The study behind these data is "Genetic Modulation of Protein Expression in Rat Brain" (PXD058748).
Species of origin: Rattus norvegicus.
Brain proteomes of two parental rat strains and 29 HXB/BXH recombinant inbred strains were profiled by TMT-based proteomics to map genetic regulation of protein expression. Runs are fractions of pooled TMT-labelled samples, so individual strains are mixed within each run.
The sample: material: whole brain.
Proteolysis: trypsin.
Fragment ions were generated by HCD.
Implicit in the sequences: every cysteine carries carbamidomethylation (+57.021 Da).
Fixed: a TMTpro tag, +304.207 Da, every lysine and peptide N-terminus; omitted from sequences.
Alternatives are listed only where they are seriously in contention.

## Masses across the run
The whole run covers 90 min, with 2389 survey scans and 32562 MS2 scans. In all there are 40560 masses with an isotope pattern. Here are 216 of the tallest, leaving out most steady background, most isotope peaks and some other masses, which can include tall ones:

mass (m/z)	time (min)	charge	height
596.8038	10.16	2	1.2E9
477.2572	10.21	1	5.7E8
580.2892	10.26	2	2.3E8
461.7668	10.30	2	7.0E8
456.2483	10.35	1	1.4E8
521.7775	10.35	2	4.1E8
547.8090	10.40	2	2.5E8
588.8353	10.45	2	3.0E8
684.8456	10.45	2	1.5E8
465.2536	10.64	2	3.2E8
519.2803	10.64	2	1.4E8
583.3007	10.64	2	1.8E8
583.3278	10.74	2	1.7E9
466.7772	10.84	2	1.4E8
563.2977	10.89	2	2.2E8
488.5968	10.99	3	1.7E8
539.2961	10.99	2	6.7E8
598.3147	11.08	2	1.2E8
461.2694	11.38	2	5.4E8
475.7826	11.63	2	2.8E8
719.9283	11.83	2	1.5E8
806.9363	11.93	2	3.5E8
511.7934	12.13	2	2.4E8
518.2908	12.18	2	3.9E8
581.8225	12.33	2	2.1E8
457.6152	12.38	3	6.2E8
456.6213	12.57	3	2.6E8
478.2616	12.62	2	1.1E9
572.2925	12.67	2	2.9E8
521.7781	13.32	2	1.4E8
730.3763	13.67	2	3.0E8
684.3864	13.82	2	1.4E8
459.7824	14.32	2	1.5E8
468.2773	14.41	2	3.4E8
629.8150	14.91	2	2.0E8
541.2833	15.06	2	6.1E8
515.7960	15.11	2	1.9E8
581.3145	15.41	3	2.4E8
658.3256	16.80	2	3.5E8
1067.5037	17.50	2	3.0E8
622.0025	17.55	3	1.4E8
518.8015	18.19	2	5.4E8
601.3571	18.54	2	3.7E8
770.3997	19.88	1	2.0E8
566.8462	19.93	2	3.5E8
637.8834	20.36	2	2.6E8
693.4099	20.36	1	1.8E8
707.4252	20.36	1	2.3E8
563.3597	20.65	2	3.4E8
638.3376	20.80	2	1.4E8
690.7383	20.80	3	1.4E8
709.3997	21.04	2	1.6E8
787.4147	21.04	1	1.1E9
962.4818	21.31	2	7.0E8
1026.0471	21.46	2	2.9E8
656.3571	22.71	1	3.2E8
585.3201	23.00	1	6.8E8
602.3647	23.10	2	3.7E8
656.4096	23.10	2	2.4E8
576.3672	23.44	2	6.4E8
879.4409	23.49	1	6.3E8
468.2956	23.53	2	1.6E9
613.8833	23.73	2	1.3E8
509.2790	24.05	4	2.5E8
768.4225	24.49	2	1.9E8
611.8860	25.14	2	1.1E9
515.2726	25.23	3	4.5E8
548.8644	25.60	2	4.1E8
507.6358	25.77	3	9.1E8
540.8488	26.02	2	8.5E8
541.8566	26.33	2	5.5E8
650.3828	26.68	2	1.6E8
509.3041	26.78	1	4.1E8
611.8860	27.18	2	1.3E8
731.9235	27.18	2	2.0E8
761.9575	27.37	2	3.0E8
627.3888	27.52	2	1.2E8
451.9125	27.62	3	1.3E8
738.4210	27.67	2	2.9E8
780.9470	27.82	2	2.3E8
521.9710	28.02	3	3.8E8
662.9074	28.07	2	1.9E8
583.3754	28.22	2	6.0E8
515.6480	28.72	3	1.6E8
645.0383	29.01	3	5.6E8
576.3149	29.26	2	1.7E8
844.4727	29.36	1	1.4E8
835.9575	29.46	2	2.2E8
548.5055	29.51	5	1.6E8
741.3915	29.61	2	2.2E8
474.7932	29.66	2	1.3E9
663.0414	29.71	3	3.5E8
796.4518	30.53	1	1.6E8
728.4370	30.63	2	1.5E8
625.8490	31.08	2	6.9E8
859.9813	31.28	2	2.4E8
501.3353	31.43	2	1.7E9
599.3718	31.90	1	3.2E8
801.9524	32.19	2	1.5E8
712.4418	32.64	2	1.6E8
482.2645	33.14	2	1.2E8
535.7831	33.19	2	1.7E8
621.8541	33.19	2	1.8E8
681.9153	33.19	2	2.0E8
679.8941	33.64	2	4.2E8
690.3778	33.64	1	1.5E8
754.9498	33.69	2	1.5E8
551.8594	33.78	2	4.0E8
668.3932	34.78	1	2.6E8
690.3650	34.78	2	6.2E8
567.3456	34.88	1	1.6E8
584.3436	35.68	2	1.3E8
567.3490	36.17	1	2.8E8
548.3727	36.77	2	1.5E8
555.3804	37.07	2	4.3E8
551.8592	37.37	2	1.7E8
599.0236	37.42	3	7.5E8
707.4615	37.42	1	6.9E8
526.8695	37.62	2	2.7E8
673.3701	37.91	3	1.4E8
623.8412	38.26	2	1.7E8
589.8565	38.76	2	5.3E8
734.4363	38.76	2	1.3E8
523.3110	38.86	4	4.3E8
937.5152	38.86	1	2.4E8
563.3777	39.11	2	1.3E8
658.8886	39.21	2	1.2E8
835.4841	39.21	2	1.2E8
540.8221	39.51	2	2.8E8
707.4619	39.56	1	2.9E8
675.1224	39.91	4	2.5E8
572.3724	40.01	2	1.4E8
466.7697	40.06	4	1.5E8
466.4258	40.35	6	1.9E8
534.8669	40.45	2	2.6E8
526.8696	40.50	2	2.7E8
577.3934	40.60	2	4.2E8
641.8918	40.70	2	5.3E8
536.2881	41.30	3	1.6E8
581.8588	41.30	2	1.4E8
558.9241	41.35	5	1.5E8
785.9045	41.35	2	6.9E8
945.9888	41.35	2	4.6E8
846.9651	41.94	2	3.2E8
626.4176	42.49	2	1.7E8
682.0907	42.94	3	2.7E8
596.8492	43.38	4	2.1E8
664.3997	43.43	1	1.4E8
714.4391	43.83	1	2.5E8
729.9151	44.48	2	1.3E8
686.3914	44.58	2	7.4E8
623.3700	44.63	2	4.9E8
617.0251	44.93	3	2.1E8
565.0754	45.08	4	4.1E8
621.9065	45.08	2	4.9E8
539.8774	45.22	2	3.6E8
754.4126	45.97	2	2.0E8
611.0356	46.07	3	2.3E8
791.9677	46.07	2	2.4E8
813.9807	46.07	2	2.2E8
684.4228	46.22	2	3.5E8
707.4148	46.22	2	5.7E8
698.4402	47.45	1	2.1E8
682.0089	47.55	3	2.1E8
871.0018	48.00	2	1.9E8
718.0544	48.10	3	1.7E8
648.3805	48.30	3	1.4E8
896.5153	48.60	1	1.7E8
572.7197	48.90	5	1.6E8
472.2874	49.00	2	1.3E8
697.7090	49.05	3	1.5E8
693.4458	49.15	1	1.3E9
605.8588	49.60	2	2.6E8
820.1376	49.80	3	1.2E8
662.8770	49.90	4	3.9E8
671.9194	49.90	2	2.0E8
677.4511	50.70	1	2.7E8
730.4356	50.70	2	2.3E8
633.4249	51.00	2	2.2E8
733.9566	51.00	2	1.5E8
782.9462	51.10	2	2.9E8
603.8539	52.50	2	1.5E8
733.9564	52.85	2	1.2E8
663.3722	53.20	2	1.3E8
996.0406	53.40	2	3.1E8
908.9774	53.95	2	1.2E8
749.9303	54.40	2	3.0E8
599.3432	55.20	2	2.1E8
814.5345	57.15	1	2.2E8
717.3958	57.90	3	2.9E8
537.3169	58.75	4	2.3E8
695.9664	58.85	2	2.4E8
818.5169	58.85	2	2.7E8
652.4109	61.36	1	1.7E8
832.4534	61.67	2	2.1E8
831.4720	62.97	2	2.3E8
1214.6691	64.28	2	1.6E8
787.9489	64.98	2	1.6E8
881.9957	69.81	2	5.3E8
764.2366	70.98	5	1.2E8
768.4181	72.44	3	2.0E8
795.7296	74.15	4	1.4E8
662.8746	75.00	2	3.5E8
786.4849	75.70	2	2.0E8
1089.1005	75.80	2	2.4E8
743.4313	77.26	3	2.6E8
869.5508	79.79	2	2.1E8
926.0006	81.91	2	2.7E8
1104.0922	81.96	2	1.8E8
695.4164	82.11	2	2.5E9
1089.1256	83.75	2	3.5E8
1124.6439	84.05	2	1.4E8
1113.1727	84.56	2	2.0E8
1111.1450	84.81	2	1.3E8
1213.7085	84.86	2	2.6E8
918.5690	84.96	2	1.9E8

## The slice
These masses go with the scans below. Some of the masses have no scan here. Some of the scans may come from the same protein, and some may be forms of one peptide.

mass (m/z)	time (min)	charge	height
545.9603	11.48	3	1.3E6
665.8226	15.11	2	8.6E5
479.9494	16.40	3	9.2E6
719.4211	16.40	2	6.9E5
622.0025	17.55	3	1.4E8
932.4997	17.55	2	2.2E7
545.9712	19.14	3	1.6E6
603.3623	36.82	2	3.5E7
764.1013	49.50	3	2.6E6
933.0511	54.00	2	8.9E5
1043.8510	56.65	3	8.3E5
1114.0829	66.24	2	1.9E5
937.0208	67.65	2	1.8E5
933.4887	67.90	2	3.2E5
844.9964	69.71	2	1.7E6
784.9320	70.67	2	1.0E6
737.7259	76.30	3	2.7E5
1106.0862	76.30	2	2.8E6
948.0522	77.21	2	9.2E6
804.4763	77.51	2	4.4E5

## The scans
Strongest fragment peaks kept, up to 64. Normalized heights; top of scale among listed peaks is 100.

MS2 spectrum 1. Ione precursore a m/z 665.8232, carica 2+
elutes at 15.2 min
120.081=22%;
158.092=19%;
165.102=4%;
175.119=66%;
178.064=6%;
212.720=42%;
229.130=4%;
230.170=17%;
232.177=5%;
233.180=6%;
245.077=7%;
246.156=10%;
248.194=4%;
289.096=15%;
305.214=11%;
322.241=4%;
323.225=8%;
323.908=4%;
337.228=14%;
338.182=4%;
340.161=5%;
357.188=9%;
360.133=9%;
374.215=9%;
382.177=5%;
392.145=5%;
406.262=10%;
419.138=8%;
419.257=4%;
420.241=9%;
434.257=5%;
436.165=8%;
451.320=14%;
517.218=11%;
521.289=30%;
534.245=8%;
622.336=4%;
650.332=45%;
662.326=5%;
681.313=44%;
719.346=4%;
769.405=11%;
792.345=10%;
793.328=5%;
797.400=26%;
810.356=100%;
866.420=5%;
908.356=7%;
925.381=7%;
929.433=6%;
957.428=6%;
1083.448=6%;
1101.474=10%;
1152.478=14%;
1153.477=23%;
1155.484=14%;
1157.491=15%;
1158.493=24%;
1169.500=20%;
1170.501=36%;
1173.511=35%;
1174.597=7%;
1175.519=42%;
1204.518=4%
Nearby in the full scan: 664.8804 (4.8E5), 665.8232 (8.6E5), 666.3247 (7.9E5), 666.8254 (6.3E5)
Top candidate: TDEFCQAR, probability 0.99
Source protein: LEM domain nuclear envelope protein 2 (Lemd2, A0ABK0LKT7)
Ions assigned: 175.119 is y1 | 246.156 is y2 | 374.215 is y3 | 534.245 is y4 | 681.313 is y5 | 810.356 is y6 | 925.381 is y7 | 406.262 is b1 | 521.289 is b2 | 650.332 is b3 | 797.400 is b4 | 957.428 is b5 | 158.092 is y1-NH3 | 229.130 is y2-NH3 | 357.188 is y3-NH3 | 517.218 is y4-NH3 | 792.345 is y6-H2O | 793.328 is y6-NH3 | 908.356 is y7-NH3 | 622.336 is a3 | 769.405 is a4 | 929.433 is a5 | 245.077 is internal-DE | 289.096 is internal-CQ | 360.133 is internal-CQA | 392.145 is internal-DEF | 436.165 is internal-FCQ | 120.081 is immonium F | 305.214 is intact tag

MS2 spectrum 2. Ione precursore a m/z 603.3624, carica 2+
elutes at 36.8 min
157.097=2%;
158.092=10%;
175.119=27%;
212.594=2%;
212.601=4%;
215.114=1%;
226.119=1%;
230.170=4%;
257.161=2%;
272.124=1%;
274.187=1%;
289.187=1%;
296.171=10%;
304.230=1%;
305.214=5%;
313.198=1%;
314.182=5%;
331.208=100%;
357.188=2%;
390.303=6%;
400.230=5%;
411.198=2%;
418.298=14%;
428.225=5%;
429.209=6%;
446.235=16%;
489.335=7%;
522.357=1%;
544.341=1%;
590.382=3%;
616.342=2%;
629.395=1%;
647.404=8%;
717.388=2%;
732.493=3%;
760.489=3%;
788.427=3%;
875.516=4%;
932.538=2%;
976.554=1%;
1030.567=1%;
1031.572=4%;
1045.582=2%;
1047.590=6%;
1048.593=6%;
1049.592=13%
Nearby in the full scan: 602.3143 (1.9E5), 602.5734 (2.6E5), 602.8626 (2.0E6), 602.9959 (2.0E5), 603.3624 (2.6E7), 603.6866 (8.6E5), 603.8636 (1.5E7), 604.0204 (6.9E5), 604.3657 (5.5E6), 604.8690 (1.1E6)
Top candidate: LATGLDGVR, probability 0.99
Source protein: Opioid-binding protein/cell adhesion molecule (Opcml, P32736)
Ions assigned: 175.119 is y1 | 274.187 is y2 | 331.208 is y3 | 446.235 is y4 | 616.342 is y6 | 717.388 is y7 | 788.427 is y8 | 418.298 is b1 | 489.335 is b2 | 590.382 is b3 | 647.404 is b4 | 760.489 is b5 | 875.516 is b6 | 932.538 is b7 | 158.092 is y1-NH3 | 257.161 is y2-NH3 | 313.198 is y3-H2O | 314.182 is y3-NH3 | 428.225 is y4-H2O | 429.209 is y4-NH3 | 629.395 is b4-H2O | 390.303 is a1 | 732.493 is a5 | 157.097 is internal-GV | 272.124 is internal-DGV | 305.214 is intact tag

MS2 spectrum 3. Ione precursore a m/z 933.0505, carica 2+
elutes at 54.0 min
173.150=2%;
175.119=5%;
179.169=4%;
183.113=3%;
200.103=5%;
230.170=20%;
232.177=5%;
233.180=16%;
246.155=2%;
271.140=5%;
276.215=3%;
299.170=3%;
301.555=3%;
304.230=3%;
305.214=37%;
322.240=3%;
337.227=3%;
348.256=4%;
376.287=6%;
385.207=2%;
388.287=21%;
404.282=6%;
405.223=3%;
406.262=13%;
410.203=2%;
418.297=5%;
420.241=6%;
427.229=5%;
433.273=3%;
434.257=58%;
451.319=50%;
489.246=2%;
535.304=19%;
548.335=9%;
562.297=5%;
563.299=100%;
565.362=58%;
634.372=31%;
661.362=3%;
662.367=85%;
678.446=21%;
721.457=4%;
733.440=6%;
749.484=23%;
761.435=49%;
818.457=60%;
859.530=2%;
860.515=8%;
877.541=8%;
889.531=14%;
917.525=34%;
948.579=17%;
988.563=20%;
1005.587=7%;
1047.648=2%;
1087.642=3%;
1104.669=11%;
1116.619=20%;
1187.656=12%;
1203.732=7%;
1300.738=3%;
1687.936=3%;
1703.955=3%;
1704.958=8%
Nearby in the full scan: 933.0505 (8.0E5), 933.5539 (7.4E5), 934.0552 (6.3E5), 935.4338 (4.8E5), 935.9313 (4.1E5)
Top candidate: EEVVGVAQAINK, probability 0.99
Source protein: cGMP-specific 3',5'-cyclic phosphodiesterase (Pde5a, O54735)
Ions assigned: 451.319 is y1 | 565.362 is y2 | 678.446 is y3 | 749.484 is y4 | 877.541 is y5 | 948.579 is y6 | 1047.648 is y7 | 1104.669 is y8 | 1203.732 is y9 | 434.257 is b1 | 563.299 is b2 | 662.367 is b3 | 761.435 is b4 | 818.457 is b5 | 917.525 is b6 | 988.563 is b7 | 1116.619 is b8 | 1187.656 is b9 | 1300.738 is b10 | 548.335 is y2-NH3 | 860.515 is y5-NH3 | 1087.642 is y8-NH3 | 406.262 is a1 | 535.304 is a2 | 634.372 is a3 | 733.440 is a4 | 889.531 is a6 | 200.103 is internal-AQ | 271.140 is internal-AQA | 299.170 is internal-VAQ | 385.207 is internal-EVVG | 427.229 is internal-QAIN | 305.214 is intact tag

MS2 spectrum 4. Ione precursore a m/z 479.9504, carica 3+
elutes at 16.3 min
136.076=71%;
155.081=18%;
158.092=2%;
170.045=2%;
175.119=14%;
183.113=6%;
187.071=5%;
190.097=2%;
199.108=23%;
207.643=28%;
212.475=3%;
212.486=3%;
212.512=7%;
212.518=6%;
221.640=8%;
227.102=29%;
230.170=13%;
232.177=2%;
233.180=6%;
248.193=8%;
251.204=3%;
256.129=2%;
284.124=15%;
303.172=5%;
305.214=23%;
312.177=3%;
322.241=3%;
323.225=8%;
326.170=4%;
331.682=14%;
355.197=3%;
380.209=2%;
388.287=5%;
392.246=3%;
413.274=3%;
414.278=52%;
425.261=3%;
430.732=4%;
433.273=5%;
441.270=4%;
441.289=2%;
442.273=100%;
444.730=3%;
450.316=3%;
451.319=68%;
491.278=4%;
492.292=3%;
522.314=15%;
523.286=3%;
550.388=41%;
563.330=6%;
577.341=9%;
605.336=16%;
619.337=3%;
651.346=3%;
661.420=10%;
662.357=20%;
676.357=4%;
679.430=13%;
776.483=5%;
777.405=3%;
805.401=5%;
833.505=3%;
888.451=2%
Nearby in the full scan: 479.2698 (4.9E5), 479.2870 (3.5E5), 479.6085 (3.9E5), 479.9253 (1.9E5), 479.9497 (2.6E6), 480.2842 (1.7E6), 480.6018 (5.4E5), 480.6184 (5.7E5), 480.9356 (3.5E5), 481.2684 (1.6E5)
Top candidate: HYGPEVK, probability 0.99
Source protein: Dedicator of cytokinesis 9 (Dock9, F1LSM8)
Ions assigned: 451.319 is y1 | 550.388 is y2 | 679.430 is y3 | 776.483 is y4 | 833.505 is y5 | 442.273 is b1 | 221.640 is b1^2+ | 605.336 is b2 | 303.172 is b2^2+ | 662.357 is b3 | 331.682 is b3^2+ | 380.209 is b4^2+ | 888.451 is b5 | 444.730 is b5^2+ | 661.420 is y3-H2O | 414.278 is a1 | 577.341 is a2 | 155.081 is internal-GP | 199.108 is internal-PE-CO | 227.102 is internal-PE | 284.124 is internal-GPE | 326.170 is internal-PEV | 136.076 is immonium Y | 305.214 is intact tag

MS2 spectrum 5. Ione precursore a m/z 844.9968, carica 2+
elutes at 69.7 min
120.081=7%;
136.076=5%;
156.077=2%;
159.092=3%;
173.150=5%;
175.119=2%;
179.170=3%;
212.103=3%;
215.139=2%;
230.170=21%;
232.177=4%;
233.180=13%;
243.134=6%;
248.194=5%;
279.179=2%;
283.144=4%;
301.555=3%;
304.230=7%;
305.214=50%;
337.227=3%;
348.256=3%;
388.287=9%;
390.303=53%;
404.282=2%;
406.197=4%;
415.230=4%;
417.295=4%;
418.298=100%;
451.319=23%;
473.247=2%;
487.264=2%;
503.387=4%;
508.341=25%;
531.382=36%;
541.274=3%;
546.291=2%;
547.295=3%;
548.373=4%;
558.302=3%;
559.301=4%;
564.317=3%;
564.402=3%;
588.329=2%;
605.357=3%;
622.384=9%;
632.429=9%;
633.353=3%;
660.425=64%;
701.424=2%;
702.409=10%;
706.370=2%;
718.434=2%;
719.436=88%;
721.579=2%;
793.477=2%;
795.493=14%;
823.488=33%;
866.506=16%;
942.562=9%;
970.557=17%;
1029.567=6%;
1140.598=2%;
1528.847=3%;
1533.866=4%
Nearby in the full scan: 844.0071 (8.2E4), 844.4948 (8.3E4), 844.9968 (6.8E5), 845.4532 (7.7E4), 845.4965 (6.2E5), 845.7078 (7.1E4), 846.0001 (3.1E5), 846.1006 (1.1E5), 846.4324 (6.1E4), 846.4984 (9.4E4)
Top candidate: ILEYFPNGK, probability 0.99
Source protein: CD48 antigen (Cd48, P10252)
Ions assigned: 451.319 is y1 | 508.341 is y2 | 622.384 is y3 | 719.436 is y4 | 866.506 is y5 | 1029.567 is y6 | 418.298 is b1 | 531.382 is b2 | 660.425 is b3 | 823.488 is b4 | 970.557 is b5 | 605.357 is y3-NH3 | 701.424 is y4-H2O | 702.409 is y4-NH3 | 1140.598 is y7-H2O | 390.303 is a1 | 503.387 is a2 | 632.429 is a3 | 795.493 is a4 | 942.562 is a5 | 212.103 is internal-PN | 215.139 is internal-LE-CO | 243.134 is internal-LE | 406.197 is internal-LEY | 120.081 is immonium F | 136.076 is immonium Y | 305.214 is intact tag

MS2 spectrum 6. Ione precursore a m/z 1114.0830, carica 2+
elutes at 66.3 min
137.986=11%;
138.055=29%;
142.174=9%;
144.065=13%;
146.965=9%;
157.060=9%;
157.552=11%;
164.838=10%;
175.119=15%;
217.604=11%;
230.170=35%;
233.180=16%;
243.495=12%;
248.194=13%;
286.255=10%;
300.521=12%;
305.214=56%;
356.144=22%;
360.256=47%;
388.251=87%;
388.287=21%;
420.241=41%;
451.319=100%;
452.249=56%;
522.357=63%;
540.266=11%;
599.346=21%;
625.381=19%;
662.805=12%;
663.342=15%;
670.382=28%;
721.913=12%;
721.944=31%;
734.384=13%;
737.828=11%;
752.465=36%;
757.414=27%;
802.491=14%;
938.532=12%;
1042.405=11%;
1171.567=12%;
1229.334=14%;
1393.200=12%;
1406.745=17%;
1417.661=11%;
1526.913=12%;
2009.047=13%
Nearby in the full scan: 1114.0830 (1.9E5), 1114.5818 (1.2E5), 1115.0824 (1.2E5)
Top candidate: M[+15.9949]PNASPEELADMVAK, probability 0.99
Source protein: Vitamin D-binding protein (Gc, P04276)
Ions assigned: 451.319 is y1 | 522.357 is y2 | 752.465 is y4 | 938.532 is y6 | 1406.745 is y10 | 452.249 is b1 | 663.342 is b3 | 734.384 is b4 | 599.346 is b3-CH4SO | 670.382 is b4-CH4SO | 757.414 is b5-CH4SO | 356.144 is internal-PEE | 540.266 is internal-PEELA | 305.214 is intact tag

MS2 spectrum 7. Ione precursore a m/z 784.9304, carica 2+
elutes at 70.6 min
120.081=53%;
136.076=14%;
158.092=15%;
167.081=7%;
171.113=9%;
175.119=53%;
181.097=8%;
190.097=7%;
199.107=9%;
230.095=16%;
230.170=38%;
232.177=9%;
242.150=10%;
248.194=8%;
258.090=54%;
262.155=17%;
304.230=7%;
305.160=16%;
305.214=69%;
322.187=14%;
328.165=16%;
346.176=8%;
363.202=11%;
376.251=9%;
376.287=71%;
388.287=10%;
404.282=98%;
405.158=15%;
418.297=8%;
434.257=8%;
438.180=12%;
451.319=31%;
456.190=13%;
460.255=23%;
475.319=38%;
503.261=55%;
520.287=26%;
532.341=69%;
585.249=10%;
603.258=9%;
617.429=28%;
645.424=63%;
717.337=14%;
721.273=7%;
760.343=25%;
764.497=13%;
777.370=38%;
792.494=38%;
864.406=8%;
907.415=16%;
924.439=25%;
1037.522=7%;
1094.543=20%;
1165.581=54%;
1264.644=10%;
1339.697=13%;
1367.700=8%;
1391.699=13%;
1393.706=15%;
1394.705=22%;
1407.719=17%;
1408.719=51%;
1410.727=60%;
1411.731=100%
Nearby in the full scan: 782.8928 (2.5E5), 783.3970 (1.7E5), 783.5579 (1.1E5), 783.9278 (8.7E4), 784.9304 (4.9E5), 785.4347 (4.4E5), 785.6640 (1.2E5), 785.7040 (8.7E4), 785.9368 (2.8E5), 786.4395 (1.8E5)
Top candidate: VAGIFPCPTFR, probability 0.99
Source protein: CLPTM1 regulator of GABA type A receptor forward trafficking (Clptm1, A0ABK0M049)
Ions assigned: 175.119 is y1 | 322.187 is y2 | 520.287 is y4 | 777.370 is y6 | 924.439 is y7 | 1037.522 is y8 | 1094.543 is y9 | 1165.581 is y10 | 404.282 is b1 | 475.319 is b2 | 532.341 is b3 | 645.424 is b4 | 792.494 is b5 | 158.092 is y1-NH3 | 305.160 is y2-NH3 | 503.261 is y4-NH3 | 760.343 is y6-NH3 | 907.415 is y7-NH3 | 376.287 is a1 | 617.429 is a4 | 764.497 is a5 | 171.113 is internal-GI | 181.097 is internal-PT-H2O | 199.107 is internal-PT | 230.095 is internal-PC-CO | 242.150 is internal-AGI | 258.090 is internal-PC | 328.165 is internal-PTF-H2O | 346.176 is internal-PTF | 405.158 is internal-FPC | 456.190 is internal-PCPT | 603.258 is internal-PCPTF | 120.081 is immonium F | 305.214 is intact tag

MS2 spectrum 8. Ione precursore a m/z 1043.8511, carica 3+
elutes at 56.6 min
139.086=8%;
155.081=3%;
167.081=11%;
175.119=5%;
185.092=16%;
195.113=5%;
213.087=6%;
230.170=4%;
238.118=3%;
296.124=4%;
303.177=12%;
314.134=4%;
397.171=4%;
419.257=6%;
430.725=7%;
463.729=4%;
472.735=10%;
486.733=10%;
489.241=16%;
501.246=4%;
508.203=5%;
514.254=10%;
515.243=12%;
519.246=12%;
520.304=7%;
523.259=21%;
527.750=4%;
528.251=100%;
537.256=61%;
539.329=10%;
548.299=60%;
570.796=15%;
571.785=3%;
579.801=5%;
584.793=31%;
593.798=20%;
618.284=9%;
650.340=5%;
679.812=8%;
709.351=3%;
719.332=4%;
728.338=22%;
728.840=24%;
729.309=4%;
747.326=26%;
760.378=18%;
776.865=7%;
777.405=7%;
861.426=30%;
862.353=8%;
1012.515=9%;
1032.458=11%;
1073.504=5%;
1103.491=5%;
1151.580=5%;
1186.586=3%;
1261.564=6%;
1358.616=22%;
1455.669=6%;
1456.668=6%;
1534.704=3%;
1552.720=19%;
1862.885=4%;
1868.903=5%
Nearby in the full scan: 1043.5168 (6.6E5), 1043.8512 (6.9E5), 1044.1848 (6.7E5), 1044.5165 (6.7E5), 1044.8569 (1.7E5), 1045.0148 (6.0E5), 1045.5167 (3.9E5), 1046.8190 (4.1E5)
Top candidate: GGEPDM[+15.9949]ETLILTPPPGTAGLDEEGEAGR, probability 0.90
Source protein: Apical junction component 1 homolog (Ajm1, D3ZTF0)
Ions assigned: 175.119 is y1 | 303.177 is y3 | 489.241 is y5 | 618.284 is y6 | 747.326 is y7 | 862.353 is y8 | 1032.458 is y10 | 1103.491 is y11 | 1261.564 is y13 | 1358.616 is y14 | 679.812 is y14^2+ | 1455.669 is y15 | 728.338 is y15^2+ | 1552.720 is y16 | 776.865 is y16^2+ | 419.257 is b2 | 548.299 is b3 | 760.378 is b5 | 729.309 is y7-H2O | 719.332 is y15-H2O^2+ | 1534.704 is y16-H2O | 1073.504 is b8-CH4SO | 1186.586 is b9-CH4SO | 520.304 is a3 | 728.840 is y15^2+ M+1 | 1456.668 is y15 M+1

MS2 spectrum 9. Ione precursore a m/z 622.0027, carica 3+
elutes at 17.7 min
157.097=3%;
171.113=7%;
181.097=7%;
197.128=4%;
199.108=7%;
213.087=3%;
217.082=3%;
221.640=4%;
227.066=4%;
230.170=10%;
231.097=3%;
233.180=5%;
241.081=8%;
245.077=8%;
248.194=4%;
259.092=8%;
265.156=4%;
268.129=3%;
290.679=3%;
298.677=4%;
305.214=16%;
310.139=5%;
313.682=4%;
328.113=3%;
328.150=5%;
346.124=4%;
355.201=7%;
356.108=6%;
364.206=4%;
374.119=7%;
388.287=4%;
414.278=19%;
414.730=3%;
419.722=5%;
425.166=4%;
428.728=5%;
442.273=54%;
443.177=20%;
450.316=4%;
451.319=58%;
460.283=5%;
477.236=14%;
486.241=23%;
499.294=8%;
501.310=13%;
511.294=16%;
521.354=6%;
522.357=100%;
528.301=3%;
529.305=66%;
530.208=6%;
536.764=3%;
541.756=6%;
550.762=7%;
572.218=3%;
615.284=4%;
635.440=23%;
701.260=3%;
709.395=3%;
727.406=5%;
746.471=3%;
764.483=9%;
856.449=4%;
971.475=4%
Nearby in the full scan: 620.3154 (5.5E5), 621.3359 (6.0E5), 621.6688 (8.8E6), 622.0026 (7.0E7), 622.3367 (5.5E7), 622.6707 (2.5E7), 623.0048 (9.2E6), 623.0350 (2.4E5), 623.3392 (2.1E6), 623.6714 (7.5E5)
Top candidate: HSPTEDEEIAK, probability 0.99
Source protein: Microtubule-associated protein 1B (Map1b, P15205)
Ions assigned: 451.319 is y1 | 522.357 is y2 | 635.440 is y3 | 764.483 is y4 | 442.273 is b1 | 221.640 is b1^2+ | 529.305 is b2 | 265.156 is b2^2+ | 313.682 is b3^2+ | 727.406 is b4 | 364.206 is b4^2+ | 856.449 is b5 | 428.728 is b5^2+ | 971.475 is b6 | 486.241 is b6^2+ | 550.762 is b7^2+ | 615.284 is b8^2+ | 746.471 is y4-H2O | 511.294 is b2-H2O | 709.395 is b4-H2O | 355.201 is b4-H2O^2+ | 419.722 is b5-H2O^2+ | 477.236 is b6-H2O^2+ | 541.756 is b7-H2O^2+ | 414.278 is a1 | 501.310 is a2 | 171.113 is internal-PT-CO | 181.097 is internal-PT-H2O | 199.108 is internal-PT | 213.087 is internal-TE-H2O | 217.082 is internal-ED-CO | 227.066 is internal-ED-H2O | 231.097 is internal-TE | 241.081 is internal-EE-H2O | 245.077 is internal-ED | 259.092 is internal-EE | 310.139 is internal-PTE-H2O | 328.113 is internal-TED-H2O | 328.150 is internal-PTE | 346.124 is internal-TED | 356.108 is internal-EDE-H2O | 374.119 is internal-EDE | 443.177 is internal-PTED | 572.218 is internal-PTEDE | 701.260 is internal-PTEDEE | 305.214 is intact tag

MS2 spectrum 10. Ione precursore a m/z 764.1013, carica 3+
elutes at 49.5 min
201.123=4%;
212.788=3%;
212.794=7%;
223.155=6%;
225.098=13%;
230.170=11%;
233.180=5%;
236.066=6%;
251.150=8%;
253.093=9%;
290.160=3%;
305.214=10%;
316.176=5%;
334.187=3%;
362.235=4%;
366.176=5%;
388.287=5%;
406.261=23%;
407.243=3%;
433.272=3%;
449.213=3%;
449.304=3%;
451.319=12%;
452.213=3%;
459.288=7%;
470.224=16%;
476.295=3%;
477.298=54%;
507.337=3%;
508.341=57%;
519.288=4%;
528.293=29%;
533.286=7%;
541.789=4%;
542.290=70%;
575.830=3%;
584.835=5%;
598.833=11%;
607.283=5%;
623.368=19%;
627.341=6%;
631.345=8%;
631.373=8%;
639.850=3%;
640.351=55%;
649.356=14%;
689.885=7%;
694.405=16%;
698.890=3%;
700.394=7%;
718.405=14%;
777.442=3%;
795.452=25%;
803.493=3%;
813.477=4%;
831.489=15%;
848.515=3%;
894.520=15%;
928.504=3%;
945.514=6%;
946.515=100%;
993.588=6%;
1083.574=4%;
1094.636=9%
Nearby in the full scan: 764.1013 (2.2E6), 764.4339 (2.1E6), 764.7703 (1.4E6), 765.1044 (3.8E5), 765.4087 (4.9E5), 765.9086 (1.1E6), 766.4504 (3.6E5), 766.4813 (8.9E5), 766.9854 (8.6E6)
Top candidate: TAPGSLDHITVVTADGK, probability 0.99
Source protein: Ribosome-recycling factor, mitochondrial (Mrrf, Q5RKI9)
Ions assigned: 451.319 is y1 | 508.341 is y2 | 623.368 is y3 | 694.405 is y4 | 795.452 is y5 | 894.520 is y6 | 993.588 is y7 | 1094.636 is y8 | 406.261 is b1 | 477.298 is b2 | 631.373 is b4 | 718.405 is b5 | 831.489 is b6 | 946.515 is b7 | 1083.574 is b8 | 542.290 is b8^2+ | 598.833 is b9^2+ | 649.356 is b10^2+ | 698.890 is b11^2+ | 777.442 is y5-H2O | 459.288 is b2-H2O | 700.394 is b5-H2O | 813.477 is b6-H2O | 928.504 is b7-H2O | 533.286 is b8-H2O^2+ | 640.351 is b10-H2O^2+ | 689.885 is b11-H2O^2+ | 449.304 is a2 | 803.493 is a6 | 201.123 is internal-SL | 223.155 is internal-HI-CO | 225.098 is internal-DH-CO | 251.150 is internal-HI | 253.093 is internal-DH | 366.176 is internal-LDH | 470.224 is internal-PGSLD | 607.283 is internal-PGSLDH | 305.214 is intact tag

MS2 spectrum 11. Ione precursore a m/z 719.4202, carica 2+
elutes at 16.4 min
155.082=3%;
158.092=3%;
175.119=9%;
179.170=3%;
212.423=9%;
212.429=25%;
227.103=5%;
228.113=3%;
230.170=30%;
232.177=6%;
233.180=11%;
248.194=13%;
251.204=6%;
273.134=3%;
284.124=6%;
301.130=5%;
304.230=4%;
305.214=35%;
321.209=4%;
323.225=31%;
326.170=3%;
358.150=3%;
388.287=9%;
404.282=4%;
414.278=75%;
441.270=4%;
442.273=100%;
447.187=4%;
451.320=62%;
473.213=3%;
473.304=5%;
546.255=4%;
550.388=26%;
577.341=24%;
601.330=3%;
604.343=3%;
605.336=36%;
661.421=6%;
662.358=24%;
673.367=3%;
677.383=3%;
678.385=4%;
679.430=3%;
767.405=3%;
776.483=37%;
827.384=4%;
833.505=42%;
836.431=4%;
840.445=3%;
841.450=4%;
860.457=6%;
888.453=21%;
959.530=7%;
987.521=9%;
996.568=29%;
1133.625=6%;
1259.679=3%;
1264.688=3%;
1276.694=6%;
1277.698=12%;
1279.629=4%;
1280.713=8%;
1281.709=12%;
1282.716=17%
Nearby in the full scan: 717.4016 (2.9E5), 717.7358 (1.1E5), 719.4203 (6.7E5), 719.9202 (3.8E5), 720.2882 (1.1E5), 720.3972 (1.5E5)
The same neutral mass as scan 4, in a different charge state and at about the same time. The peaks in common include scan 4's b2, b3, b5, y1, y2, y3, y4 and y5.
Top candidate: HYGPEVK, probability 0.99
Source protein: Dedicator of cytokinesis 9 (Dock9, F1LSM8)
Ions assigned: 451.320 is y1 | 550.388 is y2 | 679.430 is y3 | 776.483 is y4 | 833.505 is y5 | 996.568 is y6 | 442.273 is b1 | 605.336 is b2 | 662.358 is b3 | 888.453 is b5 | 987.521 is b6 | 661.421 is y3-H2O | 414.278 is a1 | 577.341 is a2 | 860.457 is a5 | 959.530 is a6 | 155.082 is internal-GP | 227.103 is internal-PE | 284.124 is internal-GPE | 326.170 is internal-PEV | 447.187 is internal-YGPE | 305.214 is intact tag

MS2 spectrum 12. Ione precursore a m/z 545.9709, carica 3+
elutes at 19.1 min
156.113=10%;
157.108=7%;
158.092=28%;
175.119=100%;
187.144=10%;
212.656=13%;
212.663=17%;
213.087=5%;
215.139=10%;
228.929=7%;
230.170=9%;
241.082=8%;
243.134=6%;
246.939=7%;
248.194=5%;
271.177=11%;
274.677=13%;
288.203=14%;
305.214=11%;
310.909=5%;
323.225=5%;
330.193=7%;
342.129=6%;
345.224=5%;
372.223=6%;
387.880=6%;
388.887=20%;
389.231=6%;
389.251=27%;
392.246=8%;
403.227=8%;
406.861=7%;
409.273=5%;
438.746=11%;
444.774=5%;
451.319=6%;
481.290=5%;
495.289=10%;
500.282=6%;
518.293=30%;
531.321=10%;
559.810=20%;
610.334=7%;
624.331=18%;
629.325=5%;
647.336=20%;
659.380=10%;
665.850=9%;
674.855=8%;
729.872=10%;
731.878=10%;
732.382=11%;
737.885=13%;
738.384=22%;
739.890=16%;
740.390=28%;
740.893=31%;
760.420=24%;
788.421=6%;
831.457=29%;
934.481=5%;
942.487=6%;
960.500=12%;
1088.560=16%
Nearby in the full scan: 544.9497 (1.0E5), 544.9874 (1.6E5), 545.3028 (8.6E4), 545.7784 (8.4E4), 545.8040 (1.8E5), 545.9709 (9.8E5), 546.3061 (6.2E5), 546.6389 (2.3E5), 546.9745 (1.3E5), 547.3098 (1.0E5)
Top candidate: SRQEALEETLR, probability 0.99
Source protein: Centrosomal protein of 295 kDa (Cep295, A4L9P8)
Ions assigned: 175.119 is y1 | 288.203 is y2 | 389.251 is y3 | 518.293 is y4 | 647.336 is y5 | 760.420 is y6 | 831.457 is y7 | 960.500 is y8 | 1088.560 is y9 | 392.246 is b1 | 274.677 is b2^2+ | 403.227 is b4^2+ | 438.746 is b5^2+ | 495.289 is b6^2+ | 559.810 is b7^2+ | 624.331 is b8^2+ | 674.855 is b9^2+ | 157.108 is y1-H2O | 158.092 is y1-NH3 | 271.177 is y2-NH3 | 372.223 is y3-NH3 | 500.282 is y4-H2O | 629.325 is y5-H2O | 942.487 is y8-H2O | 531.321 is b2-NH3 | 659.380 is b3-NH3 | 330.193 is b3-NH3^2+ | 788.421 is b4-NH3 | 665.850 is b9-H2O^2+ | 187.144 is internal-TL-CO | 215.139 is internal-TL | 243.134 is internal-LE | 305.214 is intact tag

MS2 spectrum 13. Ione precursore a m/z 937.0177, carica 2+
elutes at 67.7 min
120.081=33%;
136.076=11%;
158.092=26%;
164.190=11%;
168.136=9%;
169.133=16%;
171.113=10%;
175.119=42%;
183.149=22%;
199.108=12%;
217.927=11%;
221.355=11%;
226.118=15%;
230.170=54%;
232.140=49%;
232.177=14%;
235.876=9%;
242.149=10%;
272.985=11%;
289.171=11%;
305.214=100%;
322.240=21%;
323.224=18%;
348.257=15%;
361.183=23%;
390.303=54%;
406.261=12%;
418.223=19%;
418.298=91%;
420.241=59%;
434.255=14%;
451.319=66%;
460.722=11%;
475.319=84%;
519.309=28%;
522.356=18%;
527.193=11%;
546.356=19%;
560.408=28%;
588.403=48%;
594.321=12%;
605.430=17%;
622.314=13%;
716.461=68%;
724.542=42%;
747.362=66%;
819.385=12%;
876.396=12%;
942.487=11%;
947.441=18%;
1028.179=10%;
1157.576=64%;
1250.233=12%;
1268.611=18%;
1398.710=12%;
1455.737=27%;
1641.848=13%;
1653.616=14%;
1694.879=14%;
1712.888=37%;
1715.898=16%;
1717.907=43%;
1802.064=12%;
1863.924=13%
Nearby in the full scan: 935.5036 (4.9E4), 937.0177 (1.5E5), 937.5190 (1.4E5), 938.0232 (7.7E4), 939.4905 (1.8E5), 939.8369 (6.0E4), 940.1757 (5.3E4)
Top candidate: LGLQPIAEGLSEEGR, probability 0.99
Source protein: Farnesyl diphosphate synthase (Rusc1, A0A8I5Y687)
Ions assigned: 175.119 is y1 | 232.140 is y2 | 361.183 is y3 | 747.362 is y7 | 947.441 is y9 | 1157.576 is y11 | 1398.710 is y13 | 1455.737 is y14 | 418.298 is b1 | 475.319 is b2 | 588.403 is b3 | 716.461 is b4 | 158.092 is y1-NH3 | 1268.611 is y12-NH3 | 390.303 is a1 | 560.408 is a3 | 171.113 is internal-GL | 226.118 is internal-QP | 242.149 is internal-LQ | 305.214 is intact tag

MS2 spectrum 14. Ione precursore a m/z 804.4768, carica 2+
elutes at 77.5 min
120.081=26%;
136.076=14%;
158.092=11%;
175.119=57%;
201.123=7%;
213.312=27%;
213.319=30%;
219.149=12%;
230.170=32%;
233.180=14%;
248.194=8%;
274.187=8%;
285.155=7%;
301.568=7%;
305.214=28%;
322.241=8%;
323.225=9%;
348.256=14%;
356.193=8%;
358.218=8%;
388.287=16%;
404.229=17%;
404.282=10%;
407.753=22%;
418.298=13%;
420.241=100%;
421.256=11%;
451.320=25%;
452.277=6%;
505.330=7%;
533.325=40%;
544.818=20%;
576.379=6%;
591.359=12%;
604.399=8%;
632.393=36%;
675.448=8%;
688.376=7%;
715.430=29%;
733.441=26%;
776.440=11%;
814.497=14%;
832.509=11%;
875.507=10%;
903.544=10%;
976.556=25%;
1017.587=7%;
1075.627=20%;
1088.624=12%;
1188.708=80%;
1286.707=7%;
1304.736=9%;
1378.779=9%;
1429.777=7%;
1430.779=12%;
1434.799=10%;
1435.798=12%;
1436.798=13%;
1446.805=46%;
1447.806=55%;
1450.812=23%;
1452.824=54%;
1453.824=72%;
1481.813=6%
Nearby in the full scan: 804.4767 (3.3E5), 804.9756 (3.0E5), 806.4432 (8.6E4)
Top candidate: DIVTVANAVFVR, probability 0.99
Source protein: Glia-derived nexin (Serpine2, P07092)
Ions assigned: 175.119 is y1 | 274.187 is y2 | 421.256 is y3 | 591.359 is y5 | 776.440 is y7 | 875.507 is y8 | 976.556 is y9 | 1075.627 is y10 | 1188.708 is y11 | 420.241 is b1 | 533.325 is b2 | 632.393 is b3 | 733.441 is b4 | 832.509 is b5 | 903.544 is b6 | 1017.587 is b7 | 1088.624 is b8 | 158.092 is y1-NH3 | 404.229 is y3-NH3 | 688.376 is y6-NH3 | 715.430 is b4-H2O | 814.497 is b5-H2O | 505.330 is a2 | 604.399 is a3 | 201.123 is internal-VT | 285.155 is internal-VAN | 356.193 is internal-VANA | 120.081 is immonium F | 305.214 is intact tag

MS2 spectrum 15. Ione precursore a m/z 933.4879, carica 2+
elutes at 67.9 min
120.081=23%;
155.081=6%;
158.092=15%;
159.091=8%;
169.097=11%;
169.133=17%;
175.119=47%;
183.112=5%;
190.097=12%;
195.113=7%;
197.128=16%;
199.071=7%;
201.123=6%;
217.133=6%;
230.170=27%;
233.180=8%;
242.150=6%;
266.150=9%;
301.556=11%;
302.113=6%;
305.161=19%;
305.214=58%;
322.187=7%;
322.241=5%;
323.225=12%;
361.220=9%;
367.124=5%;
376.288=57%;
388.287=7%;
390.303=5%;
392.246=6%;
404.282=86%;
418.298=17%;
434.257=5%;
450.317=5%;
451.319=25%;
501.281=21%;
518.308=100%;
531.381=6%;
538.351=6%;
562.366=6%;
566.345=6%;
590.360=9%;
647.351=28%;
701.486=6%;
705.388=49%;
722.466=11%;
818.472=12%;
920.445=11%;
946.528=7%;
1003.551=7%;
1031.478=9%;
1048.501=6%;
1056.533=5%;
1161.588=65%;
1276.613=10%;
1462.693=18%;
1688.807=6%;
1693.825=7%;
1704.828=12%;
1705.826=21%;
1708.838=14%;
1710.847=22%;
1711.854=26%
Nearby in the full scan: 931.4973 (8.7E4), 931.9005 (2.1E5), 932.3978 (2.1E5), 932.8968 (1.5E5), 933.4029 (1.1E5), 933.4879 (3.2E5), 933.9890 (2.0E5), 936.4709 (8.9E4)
Top candidate: VWDLQGSEEPVFR, probability 0.99
Source protein: Testis expressed 54 (Wdr74, B0BNI2)
Ions assigned: 175.119 is y1 | 322.187 is y2 | 518.308 is y4 | 647.351 is y5 | 920.445 is y8 | 1048.501 is y9 | 1161.588 is y10 | 1276.613 is y11 | 1462.693 is y12 | 404.282 is b1 | 590.360 is b2 | 705.388 is b3 | 818.472 is b4 | 946.528 is b5 | 1003.551 is b6 | 158.092 is y1-NH3 | 305.161 is y2-NH3 | 501.281 is y4-NH3 | 1031.478 is y9-NH3 | 376.288 is a1 | 562.366 is a2 | 169.133 is internal-PV-CO | 197.128 is internal-PV | 242.150 is internal-LQ | 302.113 is internal-WD | 120.081 is immonium F | 159.091 is immonium W | 305.214 is intact tag

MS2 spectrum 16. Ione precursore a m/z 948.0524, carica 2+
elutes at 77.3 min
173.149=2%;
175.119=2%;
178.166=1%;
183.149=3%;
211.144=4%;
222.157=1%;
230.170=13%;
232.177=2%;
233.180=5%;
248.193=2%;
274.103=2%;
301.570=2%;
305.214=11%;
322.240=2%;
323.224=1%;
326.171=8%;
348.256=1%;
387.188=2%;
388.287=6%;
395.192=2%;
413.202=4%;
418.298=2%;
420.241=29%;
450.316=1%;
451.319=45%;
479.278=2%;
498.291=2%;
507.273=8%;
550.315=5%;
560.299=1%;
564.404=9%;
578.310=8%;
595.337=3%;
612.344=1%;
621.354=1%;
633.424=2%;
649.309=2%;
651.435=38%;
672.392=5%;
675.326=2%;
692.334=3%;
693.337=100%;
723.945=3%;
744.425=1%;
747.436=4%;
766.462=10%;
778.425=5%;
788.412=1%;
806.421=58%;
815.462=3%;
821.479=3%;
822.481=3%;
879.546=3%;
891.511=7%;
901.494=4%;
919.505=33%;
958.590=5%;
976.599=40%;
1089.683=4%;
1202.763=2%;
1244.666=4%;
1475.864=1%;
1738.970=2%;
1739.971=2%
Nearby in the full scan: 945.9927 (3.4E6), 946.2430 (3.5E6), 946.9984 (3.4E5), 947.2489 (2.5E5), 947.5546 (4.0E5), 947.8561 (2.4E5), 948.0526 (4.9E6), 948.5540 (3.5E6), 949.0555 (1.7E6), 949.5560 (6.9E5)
Top candidate: DSADLLPLDSLK, probability 0.99
Source protein: Nuclear receptor interacting protein 2 (Nrip2, A0A8I6APM8)
Ions assigned: 451.319 is y1 | 564.404 is y2 | 651.435 is y3 | 766.462 is y4 | 879.546 is y5 | 976.599 is y6 | 1089.683 is y7 | 1202.763 is y8 | 1475.864 is y11 | 420.241 is b1 | 507.273 is b2 | 578.310 is b3 | 693.337 is b4 | 806.421 is b5 | 919.505 is b6 | 1244.666 is b9 | 633.424 is y3-H2O | 958.590 is y6-H2O | 560.299 is b3-H2O | 675.326 is b4-H2O | 788.412 is b5-H2O | 901.494 is b6-H2O | 479.278 is a2 | 550.315 is a3 | 778.425 is a5 | 891.511 is a6 | 183.149 is internal-LP-CO | 211.144 is internal-LP | 274.103 is internal-SAD | 326.171 is internal-PLD | 387.188 is internal-SADL | 413.202 is internal-PLDS | 305.214 is intact tag

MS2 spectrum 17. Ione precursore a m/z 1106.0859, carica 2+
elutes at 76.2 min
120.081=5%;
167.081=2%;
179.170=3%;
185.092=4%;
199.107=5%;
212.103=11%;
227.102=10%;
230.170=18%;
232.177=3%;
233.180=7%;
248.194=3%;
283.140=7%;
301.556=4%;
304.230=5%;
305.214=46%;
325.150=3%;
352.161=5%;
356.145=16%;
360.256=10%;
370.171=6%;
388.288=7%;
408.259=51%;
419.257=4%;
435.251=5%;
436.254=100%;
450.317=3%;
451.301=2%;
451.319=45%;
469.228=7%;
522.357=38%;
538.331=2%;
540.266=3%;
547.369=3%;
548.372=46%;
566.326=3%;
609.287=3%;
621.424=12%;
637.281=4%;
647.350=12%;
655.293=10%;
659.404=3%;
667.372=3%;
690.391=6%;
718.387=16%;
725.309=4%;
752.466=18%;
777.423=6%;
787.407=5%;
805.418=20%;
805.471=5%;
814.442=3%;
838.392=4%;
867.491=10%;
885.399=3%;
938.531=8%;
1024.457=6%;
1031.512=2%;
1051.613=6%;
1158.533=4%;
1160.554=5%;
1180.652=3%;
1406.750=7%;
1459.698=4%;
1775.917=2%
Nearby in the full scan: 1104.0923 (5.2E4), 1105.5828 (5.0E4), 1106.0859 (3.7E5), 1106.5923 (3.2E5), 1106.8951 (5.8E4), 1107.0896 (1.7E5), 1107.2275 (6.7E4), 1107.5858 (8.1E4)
Against scan 6, this peptide measures about 15.99 Da lighter. Recurring here: that scan's y1, y2, y4, y6 and y10. Shifted by that mass: that scan's b1 to 436.254, b3 to 647.350, b4 to 718.387.
Top candidate: MPNASPEELADMVAK, probability 0.99
Source protein: Vitamin D-binding protein (Gc, P04276)
Ions assigned: 451.319 is y1 | 522.357 is y2 | 621.424 is y3 | 752.466 is y4 | 867.491 is y5 | 938.531 is y6 | 1051.613 is y7 | 1180.652 is y8 | 1406.750 is y10 | 1775.917 is y14 | 436.254 is b1 | 647.350 is b3 | 718.387 is b4 | 805.418 is b5 | 1031.512 is b7 | 1160.554 is b8 | 1459.698 is b11 | 787.407 is b5-H2O | 408.259 is a1 | 690.391 is a4 | 777.423 is a5 | 167.081 is internal-SP-H2O | 185.092 is internal-SP | 199.107 is internal-PE-CO | 212.103 is internal-PN | 227.102 is internal-PE | 283.140 is internal-PNA | 356.145 is internal-PEE | 370.171 is internal-PNAS | 469.228 is internal-PEEL | 540.266 is internal-PEELA | 655.293 is internal-PEELAD | 305.214 is intact tag

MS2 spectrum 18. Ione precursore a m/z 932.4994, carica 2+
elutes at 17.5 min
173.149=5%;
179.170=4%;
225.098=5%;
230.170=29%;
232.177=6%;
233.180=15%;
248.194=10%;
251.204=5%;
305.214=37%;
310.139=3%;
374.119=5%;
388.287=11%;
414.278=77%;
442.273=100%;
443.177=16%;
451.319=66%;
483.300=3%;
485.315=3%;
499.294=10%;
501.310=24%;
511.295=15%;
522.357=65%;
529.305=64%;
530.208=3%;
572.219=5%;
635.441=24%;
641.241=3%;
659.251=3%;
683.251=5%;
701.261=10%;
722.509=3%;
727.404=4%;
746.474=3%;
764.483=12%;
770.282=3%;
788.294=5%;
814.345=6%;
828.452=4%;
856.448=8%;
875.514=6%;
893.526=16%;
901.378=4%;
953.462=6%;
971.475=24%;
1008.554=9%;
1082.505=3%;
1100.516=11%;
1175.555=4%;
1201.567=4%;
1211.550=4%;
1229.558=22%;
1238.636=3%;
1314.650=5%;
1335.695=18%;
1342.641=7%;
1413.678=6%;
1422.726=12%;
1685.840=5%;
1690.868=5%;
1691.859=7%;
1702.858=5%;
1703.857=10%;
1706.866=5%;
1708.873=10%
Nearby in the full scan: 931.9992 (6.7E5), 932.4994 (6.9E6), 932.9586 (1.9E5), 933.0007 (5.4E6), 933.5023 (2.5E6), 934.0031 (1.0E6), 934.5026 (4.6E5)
The same neutral mass as scan 9, in a different charge state and at about the same time. Recurring here: that scan's b2, b4, b5, b6, y1, y2, y3 and y4.
Top candidate: HSPTEDEEIAK, probability 0.99
Source protein: Microtubule-associated protein 1B (Map1b, P15205)
Ions assigned: 451.319 is y1 | 522.357 is y2 | 635.441 is y3 | 764.483 is y4 | 893.526 is y5 | 1008.554 is y6 | 1238.636 is y8 | 1335.695 is y9 | 1422.726 is y10 | 442.273 is b1 | 529.305 is b2 | 727.404 is b4 | 856.448 is b5 | 971.475 is b6 | 1100.516 is b7 | 1229.558 is b8 | 1342.641 is b9 | 1413.678 is b10 | 746.474 is y4-H2O | 875.514 is y5-H2O | 511.295 is b2-H2O | 953.462 is b6-H2O | 1082.505 is b7-H2O | 1211.550 is b8-H2O | 414.278 is a1 | 501.310 is a2 | 828.452 is a5 | 1201.567 is a8 | 1314.650 is a9 | 374.119 is internal-EDE | 443.177 is internal-PTED | 572.219 is internal-PTEDE | 701.261 is internal-PTEDEE | 305.214 is intact tag

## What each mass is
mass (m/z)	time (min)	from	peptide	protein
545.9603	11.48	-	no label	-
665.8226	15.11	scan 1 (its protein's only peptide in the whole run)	TDEFCQAR	Lemd2 (rests on one peptide)
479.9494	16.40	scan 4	HYGPEVK	Dock9
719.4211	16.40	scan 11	HYGPEVK	Dock9
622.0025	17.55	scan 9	HSPTEDEEIAK	Map1b
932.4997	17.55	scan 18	HSPTEDEEIAK	Map1b
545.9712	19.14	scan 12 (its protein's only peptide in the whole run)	SRQEALEETLR	Cep295 (rests on one peptide)
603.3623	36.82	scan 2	LATGLDGVR	Opcml
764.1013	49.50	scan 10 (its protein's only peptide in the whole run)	TAPGSLDHITVVTADGK	Mrrf (rests on one peptide)
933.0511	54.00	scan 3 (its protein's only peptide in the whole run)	EEVVGVAQAINK	Pde5a (rests on one peptide)
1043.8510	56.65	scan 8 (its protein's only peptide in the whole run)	GGEPDM[+15.9949]ETLILTPPPGTAGLDEEGEAGR	Ajm1 (rests on one peptide)
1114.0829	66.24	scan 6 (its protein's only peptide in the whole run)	M[+15.9949]PNASPEELADMVAK	Gc (rests on one peptide)
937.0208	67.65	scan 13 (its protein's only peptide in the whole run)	LGLQPIAEGLSEEGR	Rusc1 (rests on one peptide)
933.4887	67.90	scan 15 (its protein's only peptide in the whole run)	VWDLQGSEEPVFR	Wdr74 (rests on one peptide)
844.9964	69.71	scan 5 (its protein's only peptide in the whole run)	ILEYFPNGK	Cd48 (rests on one peptide)
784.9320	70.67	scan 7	VAGIFPCPTFR	Clptm1
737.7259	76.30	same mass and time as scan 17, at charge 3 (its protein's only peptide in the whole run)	MPNASPEELADMVAK	Gc (rests on one peptide)
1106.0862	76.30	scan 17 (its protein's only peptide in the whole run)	MPNASPEELADMVAK	Gc (rests on one peptide)
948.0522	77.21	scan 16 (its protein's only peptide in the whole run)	DSADLLPLDSLK	Nrip2 (rests on one peptide)
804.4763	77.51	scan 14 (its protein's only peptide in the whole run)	DIVTVANAVFVR	Serpine2 (rests on one peptide)